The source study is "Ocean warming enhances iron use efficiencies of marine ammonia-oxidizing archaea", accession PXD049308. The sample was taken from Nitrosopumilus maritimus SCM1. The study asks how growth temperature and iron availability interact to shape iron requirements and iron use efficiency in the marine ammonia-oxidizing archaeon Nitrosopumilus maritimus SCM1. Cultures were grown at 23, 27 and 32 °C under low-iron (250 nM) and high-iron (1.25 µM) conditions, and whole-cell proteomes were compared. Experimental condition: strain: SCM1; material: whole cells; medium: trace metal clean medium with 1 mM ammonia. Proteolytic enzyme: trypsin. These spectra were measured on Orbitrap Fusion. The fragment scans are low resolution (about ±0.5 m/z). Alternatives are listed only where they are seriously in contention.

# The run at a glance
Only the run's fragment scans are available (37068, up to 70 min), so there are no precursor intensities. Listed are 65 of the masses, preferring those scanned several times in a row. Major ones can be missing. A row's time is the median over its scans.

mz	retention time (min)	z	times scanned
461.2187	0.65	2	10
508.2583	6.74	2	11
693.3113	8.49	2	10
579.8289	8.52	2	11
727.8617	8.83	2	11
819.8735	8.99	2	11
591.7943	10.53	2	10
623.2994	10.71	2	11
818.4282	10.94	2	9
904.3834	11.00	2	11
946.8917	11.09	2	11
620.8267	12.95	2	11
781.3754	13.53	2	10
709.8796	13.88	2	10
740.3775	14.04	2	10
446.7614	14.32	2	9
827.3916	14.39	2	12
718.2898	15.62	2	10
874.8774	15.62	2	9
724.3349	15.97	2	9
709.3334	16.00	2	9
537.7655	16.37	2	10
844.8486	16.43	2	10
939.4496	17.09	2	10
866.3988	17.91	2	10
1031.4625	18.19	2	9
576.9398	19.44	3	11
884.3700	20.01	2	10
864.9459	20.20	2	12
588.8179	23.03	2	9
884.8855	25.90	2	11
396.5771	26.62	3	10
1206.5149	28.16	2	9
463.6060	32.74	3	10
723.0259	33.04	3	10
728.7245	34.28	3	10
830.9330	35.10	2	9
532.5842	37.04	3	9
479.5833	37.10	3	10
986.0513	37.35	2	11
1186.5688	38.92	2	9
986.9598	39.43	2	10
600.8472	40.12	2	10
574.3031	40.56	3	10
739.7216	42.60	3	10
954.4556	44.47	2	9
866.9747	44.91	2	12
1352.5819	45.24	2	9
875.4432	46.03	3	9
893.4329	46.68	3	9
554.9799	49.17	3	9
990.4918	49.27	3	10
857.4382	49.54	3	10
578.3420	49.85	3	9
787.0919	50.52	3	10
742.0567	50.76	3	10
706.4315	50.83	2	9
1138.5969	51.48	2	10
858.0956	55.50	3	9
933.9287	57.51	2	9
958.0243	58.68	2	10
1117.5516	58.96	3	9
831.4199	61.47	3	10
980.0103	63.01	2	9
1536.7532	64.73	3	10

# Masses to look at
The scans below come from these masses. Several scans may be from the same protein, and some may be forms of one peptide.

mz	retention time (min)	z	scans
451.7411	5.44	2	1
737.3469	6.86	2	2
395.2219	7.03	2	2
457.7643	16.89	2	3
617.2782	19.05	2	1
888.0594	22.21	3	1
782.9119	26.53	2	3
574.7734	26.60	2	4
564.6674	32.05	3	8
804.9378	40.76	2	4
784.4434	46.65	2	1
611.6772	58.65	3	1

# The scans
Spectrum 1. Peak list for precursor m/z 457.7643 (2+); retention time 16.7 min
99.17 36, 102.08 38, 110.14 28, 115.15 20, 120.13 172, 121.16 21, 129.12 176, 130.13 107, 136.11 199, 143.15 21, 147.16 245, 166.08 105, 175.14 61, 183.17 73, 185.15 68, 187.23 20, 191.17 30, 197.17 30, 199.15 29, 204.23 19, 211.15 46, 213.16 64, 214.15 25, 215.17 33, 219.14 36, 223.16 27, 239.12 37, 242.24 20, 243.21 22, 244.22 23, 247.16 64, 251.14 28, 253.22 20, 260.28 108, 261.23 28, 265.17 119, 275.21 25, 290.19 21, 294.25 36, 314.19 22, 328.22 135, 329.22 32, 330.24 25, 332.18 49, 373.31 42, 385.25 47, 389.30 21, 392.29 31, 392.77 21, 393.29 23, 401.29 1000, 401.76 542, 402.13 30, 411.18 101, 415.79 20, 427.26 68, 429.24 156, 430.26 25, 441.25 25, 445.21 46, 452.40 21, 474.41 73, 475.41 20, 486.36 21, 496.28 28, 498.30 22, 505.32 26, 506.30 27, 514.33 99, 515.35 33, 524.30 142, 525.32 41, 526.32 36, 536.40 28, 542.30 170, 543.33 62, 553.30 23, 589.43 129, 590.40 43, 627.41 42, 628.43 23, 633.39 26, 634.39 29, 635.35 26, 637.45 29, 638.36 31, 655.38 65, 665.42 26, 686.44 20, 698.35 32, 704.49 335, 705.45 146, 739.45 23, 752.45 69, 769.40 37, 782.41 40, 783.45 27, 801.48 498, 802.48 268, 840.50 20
Proposed peptide: LPDDTIIK [high]
Peak annotations:
401.29	y7^2
801.48	y7
704.49	y6
802.48	y7 13C
147.16	y1
129.12	y1-H2O
542.30	b5
705.45	y6 13C
524.30	b5-H2O
589.43	y5
260.28	y2
514.33	a5
183.17	a2
474.41	y4
655.38	b6
543.33	b5 13C
211.15	b2
590.40	y5 13C
373.31	y3
525.32	b5-H2O 13C
637.45	b6-H2O
441.25	b4
243.21	y2-NH3
242.24	y2-H2O
475.41	y4 13C
686.44	y6-H2O

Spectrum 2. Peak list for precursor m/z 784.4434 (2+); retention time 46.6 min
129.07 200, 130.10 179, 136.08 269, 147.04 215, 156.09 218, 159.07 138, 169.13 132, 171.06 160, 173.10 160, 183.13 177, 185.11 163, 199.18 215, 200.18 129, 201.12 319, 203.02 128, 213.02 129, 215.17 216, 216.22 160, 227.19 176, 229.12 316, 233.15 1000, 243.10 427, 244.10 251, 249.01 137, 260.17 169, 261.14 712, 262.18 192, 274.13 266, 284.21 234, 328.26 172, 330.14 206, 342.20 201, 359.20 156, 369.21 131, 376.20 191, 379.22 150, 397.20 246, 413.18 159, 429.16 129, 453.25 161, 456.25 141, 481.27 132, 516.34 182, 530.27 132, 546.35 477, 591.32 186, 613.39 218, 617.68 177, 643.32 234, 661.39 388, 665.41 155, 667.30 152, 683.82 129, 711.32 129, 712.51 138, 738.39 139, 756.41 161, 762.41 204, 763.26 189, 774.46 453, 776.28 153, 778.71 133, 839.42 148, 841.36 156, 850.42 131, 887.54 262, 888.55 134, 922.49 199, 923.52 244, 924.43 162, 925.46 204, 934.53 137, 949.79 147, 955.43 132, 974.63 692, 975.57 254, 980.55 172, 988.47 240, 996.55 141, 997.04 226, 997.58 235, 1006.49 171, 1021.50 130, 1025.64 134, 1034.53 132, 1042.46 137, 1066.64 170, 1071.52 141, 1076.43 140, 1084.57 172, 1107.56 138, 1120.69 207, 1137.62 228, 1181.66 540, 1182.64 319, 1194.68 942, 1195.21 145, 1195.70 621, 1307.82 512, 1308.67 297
Proposed peptide: IFLGYSLIDGLQTK [high]
Peak annotations:
233.15	a2
1194.68	y11
261.14	b2
974.63	y9
1307.82	y12
546.35	y5
774.46	y7
243.10	b2-H2O
661.39	y6
1308.67	y12 13C
136.08	imm(Y)
887.54	y8
975.57	y9 13C
1137.62	y10
147.04	y1
376.20	y3
756.41	y7-H2O
413.18	b4-H2O
359.20	y3-NH3
888.55	y8 13C

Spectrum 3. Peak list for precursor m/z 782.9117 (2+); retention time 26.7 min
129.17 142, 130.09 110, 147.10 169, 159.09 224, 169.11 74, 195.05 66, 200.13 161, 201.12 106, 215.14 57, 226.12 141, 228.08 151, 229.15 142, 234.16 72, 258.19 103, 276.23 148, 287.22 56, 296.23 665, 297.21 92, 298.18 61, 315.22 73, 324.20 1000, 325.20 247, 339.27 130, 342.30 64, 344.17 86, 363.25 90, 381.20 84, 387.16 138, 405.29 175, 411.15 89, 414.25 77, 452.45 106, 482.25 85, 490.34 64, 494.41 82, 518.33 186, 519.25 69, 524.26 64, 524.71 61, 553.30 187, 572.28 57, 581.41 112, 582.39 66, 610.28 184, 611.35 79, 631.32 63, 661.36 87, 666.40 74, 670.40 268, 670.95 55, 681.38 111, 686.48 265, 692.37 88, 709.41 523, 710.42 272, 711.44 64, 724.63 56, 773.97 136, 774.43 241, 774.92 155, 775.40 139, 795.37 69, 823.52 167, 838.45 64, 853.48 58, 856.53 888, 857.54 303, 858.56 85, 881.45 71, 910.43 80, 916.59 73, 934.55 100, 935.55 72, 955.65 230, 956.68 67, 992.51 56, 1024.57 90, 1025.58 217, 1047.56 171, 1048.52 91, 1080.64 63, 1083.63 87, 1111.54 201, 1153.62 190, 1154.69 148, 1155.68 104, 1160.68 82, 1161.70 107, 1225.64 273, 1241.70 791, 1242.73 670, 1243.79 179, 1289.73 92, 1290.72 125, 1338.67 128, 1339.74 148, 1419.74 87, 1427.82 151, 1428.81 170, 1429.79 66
Proposed peptide: HWSAQVPQIIEEK [high]
Peak annotations:
324.20	b2
856.53	y7
1241.70	y11
1242.73	y11 13C
296.23	a2
709.41	b6
857.54	y7 13C
710.42	b6 13C
955.65	y8
159.09	imm(W)
518.33	y4
610.28	b5
405.29	y3
1047.56	b9
147.10	y1
1427.82	y12
1154.69	y10
276.23	y2
129.17	y1-H2O
773.97	precursor-H2O^2
681.38	a6
1155.68	y10 13C
258.19	y2-H2O
934.55	b8
1289.73	b11
1048.52	b9 13C
411.15	b3
692.37	b6-NH3
1083.63	y9
482.25	b4
1160.68	b10
611.35	b5 13C
916.59	b8-H2O
935.55	b8 13C
519.25	y4 13C
956.68	y8 13C
838.45	y7-H2O
631.32	y5

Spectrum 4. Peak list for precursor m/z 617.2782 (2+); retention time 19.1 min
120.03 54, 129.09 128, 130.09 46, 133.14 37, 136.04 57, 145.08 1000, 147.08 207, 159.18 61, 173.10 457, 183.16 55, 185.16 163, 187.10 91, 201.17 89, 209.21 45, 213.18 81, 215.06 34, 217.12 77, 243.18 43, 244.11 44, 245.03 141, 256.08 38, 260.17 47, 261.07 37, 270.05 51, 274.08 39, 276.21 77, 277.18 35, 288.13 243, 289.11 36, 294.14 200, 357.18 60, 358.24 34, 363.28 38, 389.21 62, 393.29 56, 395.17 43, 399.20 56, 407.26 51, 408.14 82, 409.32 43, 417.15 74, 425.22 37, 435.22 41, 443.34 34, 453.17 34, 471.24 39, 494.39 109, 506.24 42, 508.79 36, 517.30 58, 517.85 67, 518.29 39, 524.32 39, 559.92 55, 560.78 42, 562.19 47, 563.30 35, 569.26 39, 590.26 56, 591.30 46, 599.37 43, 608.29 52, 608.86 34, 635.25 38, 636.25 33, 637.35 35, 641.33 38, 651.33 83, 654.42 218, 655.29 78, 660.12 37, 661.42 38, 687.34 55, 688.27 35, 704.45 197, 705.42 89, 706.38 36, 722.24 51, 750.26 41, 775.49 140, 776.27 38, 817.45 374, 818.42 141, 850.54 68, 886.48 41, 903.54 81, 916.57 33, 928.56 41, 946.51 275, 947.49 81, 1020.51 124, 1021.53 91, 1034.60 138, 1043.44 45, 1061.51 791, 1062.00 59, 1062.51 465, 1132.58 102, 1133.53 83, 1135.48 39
Proposed peptide: TADEYC(cam)TVFK [high]
Peak annotations:
145.08	a2
1061.51	y8
173.10	b2
817.45	y6
946.51	y7
288.13	b3
654.42	y5
147.08	y1
294.14	y2
818.42	y6 13C
129.09	y1-H2O
494.39	y4
1132.58	y9
1133.53	y9 13C
947.49	y7 13C
655.29	y5 13C
276.21	y2-H2O
417.15	b4
389.21	a4
136.04	imm(Y)
393.29	y3
399.20	b4-H2O
120.03	imm(F)
722.24	b6-H2O
260.17	a3
562.19	b5-H2O
1043.44	y8-H2O
928.56	y7-H2O
637.35	y5-NH3

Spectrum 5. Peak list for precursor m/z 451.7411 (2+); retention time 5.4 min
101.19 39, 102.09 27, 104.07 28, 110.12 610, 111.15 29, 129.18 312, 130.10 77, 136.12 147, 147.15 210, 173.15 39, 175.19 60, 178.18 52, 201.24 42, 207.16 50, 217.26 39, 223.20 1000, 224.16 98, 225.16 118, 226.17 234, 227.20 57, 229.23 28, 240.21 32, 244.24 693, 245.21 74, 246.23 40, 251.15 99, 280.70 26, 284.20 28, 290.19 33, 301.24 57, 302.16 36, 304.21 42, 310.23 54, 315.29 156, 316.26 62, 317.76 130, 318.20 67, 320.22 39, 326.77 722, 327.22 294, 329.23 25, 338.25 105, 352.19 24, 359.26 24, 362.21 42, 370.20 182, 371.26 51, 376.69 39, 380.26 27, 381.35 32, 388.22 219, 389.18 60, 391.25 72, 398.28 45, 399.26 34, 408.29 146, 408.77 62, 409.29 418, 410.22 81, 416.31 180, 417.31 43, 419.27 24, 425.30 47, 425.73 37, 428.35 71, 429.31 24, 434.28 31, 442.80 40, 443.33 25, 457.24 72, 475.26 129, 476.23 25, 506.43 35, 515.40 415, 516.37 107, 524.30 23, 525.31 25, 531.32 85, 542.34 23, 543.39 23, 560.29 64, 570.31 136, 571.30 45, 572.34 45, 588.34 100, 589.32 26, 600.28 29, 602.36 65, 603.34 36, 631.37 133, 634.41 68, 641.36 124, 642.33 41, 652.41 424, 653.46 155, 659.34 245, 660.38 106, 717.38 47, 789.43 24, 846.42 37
Proposed peptide: SYHSLAPK [high]
Peak annotations:
223.20	a2
326.77	y6^2
244.24	y2
110.12	imm(H)
652.41	y6
515.40	y5
129.18	y1-H2O
659.34	b6
226.17	y2-H2O
388.22	b3
147.15	y1
370.20	b3-H2O
315.29	y3
653.46	y6 13C
136.12	imm(Y)
408.29	y7^2
570.31	b5-H2O
631.37	a6
317.76	y6-H2O^2
475.26	b4
641.36	b6-H2O
516.37	y5 13C
660.38	b6 13C
588.34	b5
251.15	b2
457.24	b4-H2O
428.35	y4
634.41	y6-H2O
389.18	b3 13C
371.26	b3-H2O 13C
571.30	b5-H2O 13C
642.33	b6-H2O 13C
589.32	b5 13C
476.23	b4 13C
429.31	y4 13C

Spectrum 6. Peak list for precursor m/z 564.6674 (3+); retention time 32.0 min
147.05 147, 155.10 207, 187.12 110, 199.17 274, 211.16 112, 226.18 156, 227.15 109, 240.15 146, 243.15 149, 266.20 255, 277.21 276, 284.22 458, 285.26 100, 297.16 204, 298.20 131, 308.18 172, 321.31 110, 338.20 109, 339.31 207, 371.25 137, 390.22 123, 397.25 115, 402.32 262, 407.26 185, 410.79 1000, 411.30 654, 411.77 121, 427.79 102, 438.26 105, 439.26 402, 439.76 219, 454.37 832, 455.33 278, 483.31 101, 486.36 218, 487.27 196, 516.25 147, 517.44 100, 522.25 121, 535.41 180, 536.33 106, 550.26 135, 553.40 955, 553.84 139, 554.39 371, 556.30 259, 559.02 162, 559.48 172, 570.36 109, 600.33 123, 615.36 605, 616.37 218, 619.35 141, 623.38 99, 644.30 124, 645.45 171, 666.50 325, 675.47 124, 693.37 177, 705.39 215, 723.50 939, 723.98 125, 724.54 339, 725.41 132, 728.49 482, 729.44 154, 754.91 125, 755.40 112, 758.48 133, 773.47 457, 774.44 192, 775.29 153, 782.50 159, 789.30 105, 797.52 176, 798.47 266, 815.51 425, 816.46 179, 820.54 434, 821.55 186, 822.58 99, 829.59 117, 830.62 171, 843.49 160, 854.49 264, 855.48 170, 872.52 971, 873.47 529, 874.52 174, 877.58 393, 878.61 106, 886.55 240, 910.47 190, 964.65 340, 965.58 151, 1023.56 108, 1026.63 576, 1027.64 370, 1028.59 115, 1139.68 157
Proposed peptide: KPIFELSGPGIVGIHK [high]
Peak annotations:
410.79	y8^2
872.52	b8
553.40	y5
723.50	y7
454.37	y4
615.36	b5
1026.63	b10
873.47	b8 13C
728.49	b6
284.22	y2
773.47	b15^2
820.54	y8
815.51	b7
439.26	y9^2
877.58	y9
1027.64	b10 13C
964.65	y10
666.50	y6
455.33	y4 13C
798.47	b7-NH3
854.49	b8-H2O
266.20	y2-H2O
616.37	b5 13C
486.36	b4
339.31	b3
821.55	y8 13C
535.41	y5-H2O
816.46	b7 13C
797.52	b7-H2O
855.48	b8-H2O 13C
559.02	precursor-H2O^3
782.50	y15^2
1139.68	b11
226.18	b2
729.44	b6 13C
965.58	y10 13C
397.25	y3
321.31	b3-H2O
570.36	b11^2
878.61	y9 13C

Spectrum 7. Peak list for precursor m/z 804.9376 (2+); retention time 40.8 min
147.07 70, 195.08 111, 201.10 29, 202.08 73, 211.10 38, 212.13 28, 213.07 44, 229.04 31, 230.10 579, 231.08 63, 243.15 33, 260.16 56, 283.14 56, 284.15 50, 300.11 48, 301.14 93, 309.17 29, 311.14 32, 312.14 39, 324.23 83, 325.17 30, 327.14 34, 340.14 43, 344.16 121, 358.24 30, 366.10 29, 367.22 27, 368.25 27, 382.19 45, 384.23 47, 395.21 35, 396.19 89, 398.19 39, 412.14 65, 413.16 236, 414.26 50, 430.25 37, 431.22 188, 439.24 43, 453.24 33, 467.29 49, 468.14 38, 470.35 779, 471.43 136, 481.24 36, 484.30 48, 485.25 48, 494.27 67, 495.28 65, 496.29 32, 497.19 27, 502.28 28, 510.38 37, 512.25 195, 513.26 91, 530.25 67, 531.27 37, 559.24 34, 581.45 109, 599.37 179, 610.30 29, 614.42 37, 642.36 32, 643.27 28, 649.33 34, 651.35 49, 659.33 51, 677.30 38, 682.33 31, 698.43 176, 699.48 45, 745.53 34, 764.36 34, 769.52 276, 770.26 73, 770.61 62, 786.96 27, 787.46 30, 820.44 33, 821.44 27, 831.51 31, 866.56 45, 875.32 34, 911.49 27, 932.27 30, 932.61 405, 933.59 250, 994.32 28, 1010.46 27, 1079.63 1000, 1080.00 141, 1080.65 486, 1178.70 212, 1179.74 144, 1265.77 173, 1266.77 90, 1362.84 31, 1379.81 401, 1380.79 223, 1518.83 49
Proposed peptide: TQNSVFYAVEPLIK [high]
Peak annotations:
1079.63	y9
470.35	y4
230.10	b2
932.61	y8
1379.81	y12
769.52	y7
933.59	y8 13C
413.16	b4-H2O
1380.79	y12 13C
1178.70	y10
512.25	b5-H2O
431.22	b4
599.37	y5
698.43	y6
1265.77	y11
1179.74	y10 13C
471.43	y4 13C
344.16	b3
1266.77	y11 13C
202.08	a2
147.07	y1
530.25	b5
260.16	y2
659.33	b6-H2O
699.48	y6 13C
213.07	b2-NH3
677.30	b6
649.33	a6
327.14	b3-NH3
453.24	y4-NH3
243.15	y2-NH3
1362.84	y12-NH3
502.28	a5
1010.46	b9
911.49	b8

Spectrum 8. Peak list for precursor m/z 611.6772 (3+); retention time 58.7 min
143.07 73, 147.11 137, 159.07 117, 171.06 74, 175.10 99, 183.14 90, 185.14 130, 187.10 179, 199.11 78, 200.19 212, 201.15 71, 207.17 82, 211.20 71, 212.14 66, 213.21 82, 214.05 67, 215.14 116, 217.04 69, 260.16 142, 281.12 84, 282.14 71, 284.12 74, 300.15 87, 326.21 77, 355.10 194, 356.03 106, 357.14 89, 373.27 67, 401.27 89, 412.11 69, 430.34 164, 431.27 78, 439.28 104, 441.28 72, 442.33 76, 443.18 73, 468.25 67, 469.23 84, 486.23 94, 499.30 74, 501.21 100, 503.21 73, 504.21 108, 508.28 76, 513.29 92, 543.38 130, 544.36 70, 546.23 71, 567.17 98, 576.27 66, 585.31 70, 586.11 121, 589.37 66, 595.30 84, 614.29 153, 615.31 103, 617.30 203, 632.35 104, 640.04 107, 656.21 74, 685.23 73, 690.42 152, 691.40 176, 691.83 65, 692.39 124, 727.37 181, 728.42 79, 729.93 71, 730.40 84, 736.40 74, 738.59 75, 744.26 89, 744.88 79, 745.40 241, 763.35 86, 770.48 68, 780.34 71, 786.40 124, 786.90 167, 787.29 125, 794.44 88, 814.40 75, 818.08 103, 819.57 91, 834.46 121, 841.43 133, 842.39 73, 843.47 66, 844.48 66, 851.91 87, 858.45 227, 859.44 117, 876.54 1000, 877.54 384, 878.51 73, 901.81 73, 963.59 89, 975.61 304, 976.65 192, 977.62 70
Proposed peptide: NIQSTSNIVGEFLGIIK [high]
Peak annotations:
876.54	y8
877.54	y8 13C
975.61	y9
745.40	b7
858.45	b8
200.19	a2
976.65	y9 13C
727.37	b7-H2O
430.34	y4
614.29	b6-NH3
690.42	y6
260.16	y2
147.11	y1
543.38	y5
859.44	b8 13C
819.57	y7
373.27	y3

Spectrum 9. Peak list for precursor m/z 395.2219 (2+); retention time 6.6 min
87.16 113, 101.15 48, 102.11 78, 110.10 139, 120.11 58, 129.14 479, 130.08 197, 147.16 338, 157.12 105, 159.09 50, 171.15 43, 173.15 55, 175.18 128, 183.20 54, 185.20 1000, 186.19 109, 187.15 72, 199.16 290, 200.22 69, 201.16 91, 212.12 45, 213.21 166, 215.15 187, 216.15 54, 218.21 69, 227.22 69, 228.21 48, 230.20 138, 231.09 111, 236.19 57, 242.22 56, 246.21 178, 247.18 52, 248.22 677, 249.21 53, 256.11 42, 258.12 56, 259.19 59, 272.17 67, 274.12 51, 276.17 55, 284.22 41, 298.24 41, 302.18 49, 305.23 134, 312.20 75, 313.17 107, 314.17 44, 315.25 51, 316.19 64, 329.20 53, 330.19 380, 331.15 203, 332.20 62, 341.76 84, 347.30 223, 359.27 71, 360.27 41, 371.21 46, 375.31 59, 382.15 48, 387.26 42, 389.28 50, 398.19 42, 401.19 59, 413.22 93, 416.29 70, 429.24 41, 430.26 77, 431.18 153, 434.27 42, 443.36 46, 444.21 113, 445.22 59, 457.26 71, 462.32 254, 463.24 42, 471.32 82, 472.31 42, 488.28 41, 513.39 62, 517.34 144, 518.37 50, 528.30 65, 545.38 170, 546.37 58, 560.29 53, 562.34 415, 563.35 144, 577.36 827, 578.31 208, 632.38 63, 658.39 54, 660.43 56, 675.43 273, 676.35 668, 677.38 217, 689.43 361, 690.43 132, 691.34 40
Proposed peptide: LVDDVTK [high]
Peak annotations:
185.20	a2
577.36	y5
248.22	y2
676.35	y6
129.14	y1-H2O
147.16	y1
462.32	y4
347.30	y3
677.38	y6 13C
578.31	y5 13C
213.21	b2
230.20	y2-H2O
658.39	y6-H2O
560.29	y5-NH3
443.36	b4
463.24	y4 13C

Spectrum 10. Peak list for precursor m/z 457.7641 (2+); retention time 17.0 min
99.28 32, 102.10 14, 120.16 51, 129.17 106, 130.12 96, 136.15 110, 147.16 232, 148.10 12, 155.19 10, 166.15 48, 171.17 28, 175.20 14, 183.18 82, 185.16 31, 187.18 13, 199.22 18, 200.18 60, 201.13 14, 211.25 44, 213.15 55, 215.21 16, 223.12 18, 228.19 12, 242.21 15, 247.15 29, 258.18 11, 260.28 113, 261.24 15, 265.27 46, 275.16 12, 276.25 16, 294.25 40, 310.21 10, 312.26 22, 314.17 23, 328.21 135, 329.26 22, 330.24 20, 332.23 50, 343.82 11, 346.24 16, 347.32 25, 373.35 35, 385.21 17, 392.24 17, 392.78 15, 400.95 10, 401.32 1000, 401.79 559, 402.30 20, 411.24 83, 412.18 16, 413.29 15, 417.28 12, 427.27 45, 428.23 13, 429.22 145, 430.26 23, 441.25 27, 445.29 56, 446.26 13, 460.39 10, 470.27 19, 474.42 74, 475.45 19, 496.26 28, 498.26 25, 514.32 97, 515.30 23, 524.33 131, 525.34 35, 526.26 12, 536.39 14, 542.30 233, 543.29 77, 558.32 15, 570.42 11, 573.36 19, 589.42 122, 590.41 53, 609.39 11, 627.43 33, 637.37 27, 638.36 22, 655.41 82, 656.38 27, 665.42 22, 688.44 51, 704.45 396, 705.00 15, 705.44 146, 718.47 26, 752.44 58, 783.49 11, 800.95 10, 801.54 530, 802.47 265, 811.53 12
Same precursor as scan 1 and at about the same time. The peaks in common include scan 1's y1, y2, y3, y4, y5, y6, y7 and y7^2.
Proposed peptide: LPDDTIIK [high]
Peak annotations:
401.32	y7^2
801.54	y7
704.45	y6
802.47	y7 13C
542.30	b5
147.16	y1
524.33	b5-H2O
589.42	y5
260.28	y2
129.17	y1-H2O
514.32	a5
655.41	b6
183.18	a2
543.29	b5 13C
474.42	y4
590.41	y5 13C
211.25	b2
525.34	b5-H2O 13C
373.35	y3
627.43	a6
656.38	b6 13C
441.25	b4
637.37	b6-H2O
475.45	y4 13C

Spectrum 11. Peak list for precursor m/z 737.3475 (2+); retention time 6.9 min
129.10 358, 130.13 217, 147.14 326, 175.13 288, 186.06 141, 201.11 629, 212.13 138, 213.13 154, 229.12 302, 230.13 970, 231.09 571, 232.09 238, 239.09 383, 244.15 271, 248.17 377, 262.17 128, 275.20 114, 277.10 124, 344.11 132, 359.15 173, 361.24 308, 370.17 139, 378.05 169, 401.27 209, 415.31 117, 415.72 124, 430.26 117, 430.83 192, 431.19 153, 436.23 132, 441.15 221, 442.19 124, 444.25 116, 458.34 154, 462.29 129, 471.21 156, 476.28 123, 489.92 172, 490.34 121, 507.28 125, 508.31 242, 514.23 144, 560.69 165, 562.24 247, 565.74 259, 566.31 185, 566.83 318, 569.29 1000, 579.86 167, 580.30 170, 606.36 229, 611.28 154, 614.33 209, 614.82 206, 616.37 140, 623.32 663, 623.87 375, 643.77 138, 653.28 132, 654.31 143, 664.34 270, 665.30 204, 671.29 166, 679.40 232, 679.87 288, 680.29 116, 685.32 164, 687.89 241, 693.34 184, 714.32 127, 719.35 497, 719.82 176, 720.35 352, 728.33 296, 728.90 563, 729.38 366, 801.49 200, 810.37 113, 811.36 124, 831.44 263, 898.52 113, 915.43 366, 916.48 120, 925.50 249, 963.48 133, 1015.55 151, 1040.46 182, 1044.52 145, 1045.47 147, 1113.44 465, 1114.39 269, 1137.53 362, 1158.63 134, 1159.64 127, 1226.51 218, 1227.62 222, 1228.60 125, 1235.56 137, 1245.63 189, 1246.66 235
Proposed peptide: DLSNENHSTDLTK [high]
Peak annotations:
623.32	y11^2
201.11	a2
1113.44	b10
248.17	y2
915.43	y8
129.10	y1-H2O
147.14	y1
361.24	y3
229.12	b2
728.33	precursor-H2O^2
679.87	y12^2
664.34	y6
1114.39	b10 13C
1226.51	b11
401.27	y7^2
801.49	y7
1245.63	y11
579.86	y10^2
458.34	y8^2 or y4-H2O
1044.52	y9
1158.63	y10
476.28	y4
916.48	y8 13C
430.26	b4
810.37	b7

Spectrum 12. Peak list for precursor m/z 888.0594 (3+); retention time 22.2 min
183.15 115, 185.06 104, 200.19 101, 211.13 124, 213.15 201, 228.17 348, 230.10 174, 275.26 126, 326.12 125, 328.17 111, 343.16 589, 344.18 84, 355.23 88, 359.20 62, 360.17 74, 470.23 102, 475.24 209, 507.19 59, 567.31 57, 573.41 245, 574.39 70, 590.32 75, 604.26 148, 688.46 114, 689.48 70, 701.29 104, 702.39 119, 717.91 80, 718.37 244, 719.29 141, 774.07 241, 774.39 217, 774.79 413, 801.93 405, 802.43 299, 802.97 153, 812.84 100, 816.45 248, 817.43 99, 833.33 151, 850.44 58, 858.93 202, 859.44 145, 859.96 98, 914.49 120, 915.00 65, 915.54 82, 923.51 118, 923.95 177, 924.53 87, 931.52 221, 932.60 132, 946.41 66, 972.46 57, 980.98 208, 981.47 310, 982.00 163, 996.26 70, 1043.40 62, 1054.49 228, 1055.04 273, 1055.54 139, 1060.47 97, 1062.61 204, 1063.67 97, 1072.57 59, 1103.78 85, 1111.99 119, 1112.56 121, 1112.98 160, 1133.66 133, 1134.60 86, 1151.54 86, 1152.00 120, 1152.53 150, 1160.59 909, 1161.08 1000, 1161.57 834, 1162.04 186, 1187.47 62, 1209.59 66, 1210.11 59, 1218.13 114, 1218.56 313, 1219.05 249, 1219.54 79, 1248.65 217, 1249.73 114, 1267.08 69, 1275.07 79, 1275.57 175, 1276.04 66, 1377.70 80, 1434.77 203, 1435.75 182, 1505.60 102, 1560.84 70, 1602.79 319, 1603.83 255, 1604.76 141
Proposed peptide: not identified

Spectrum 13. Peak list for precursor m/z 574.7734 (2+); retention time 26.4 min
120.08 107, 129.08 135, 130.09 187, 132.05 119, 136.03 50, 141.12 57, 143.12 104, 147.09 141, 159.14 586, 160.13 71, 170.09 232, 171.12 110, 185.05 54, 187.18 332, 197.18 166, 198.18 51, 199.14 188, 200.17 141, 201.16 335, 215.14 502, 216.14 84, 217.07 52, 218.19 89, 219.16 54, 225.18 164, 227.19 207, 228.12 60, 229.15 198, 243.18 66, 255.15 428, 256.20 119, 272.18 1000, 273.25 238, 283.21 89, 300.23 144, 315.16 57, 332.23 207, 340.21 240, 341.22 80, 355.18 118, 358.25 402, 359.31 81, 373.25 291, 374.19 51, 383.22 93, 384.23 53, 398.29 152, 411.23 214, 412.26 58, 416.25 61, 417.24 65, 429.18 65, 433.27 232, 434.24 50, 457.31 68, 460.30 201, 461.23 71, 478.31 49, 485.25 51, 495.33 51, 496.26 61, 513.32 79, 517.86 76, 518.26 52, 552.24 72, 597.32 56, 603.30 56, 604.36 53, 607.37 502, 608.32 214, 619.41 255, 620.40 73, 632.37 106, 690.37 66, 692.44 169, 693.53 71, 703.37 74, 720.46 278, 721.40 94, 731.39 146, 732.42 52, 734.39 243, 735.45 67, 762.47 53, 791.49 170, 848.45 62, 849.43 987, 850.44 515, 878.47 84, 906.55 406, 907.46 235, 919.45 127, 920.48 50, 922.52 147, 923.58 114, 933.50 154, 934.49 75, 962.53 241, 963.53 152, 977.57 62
Proposed peptide: WIDDWTNAK [high]
Peak annotations:
272.18	a2
849.43	y7
850.44	y7 13C
201.16	y2-NH3
619.41	y5
734.39	y6
962.53	y8
433.27	y4
332.23	y3
130.09	y1-NH3
963.53	y8 13C
300.23	b2
147.09	y1
129.08	y1-H2O
218.19	y2
620.40	y5 13C
735.45	y6 13C
315.16	y3-NH3
434.24	y4 13C

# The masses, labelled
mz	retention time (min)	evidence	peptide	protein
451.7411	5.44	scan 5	SYHSLAPK	Cobyrinic acid ac-diamide synthase (A9A5V5)
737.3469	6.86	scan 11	DLSNENHSTDLTK	Aminoglycoside N3'-acetyltransferase (A9A1S3)
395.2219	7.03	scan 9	LVDDVTK	SHOCT domain-containing protein (A9A287)
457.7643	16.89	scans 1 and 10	LPDDTIIK	SHOCT domain-containing protein (A9A287)
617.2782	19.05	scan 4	TADEYC(cam)TVFK	Aminoglycoside N3'-acetyltransferase (A9A1S3)
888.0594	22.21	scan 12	unassigned	-
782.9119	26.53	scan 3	HWSAQVPQIIEEK	Cobyrinic acid ac-diamide synthase (A9A5V5)
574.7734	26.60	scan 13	WIDDWTNAK	Cobyrinic acid ac-diamide synthase (A9A5V5)
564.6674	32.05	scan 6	KPIFELSGPGIVGIHK	Cobyrinic acid ac-diamide synthase (A9A5V5)
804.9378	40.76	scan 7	TQNSVFYAVEPLIK	Cobyrinic acid ac-diamide synthase (A9A5V5)
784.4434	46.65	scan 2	IFLGYSLIDGLQTK	Aminoglycoside N3'-acetyltransferase (A9A1S3)
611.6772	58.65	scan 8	NIQSTSNIVGEFLGIIK	Sugar nucleotidyltransferase-like protein (A9A1T4)

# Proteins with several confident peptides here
- Scans 1, 9 and 10: 2 peptides of SHOCT domain-containing protein (Nmar_0902, A9A287). These scans cover residues 22-29 and 86-92 of its 180 residues.
- Scans 2, 4 and 11: 3 peptides of Aminoglycoside N3'-acetyltransferase (Nmar_0144, A9A1S3). These scans cover residues 44-53, 178-191 and 200-212 of its 261 residues.
- Scans 3, 5, 6, 7 and 13: 5 peptides of Cobyrinic acid ac-diamide synthase (Nmar_1214, A9A5V5). These scans cover residues 61-74, 191-199, 241-253, 281-288 and 294-309 of its 330 residues.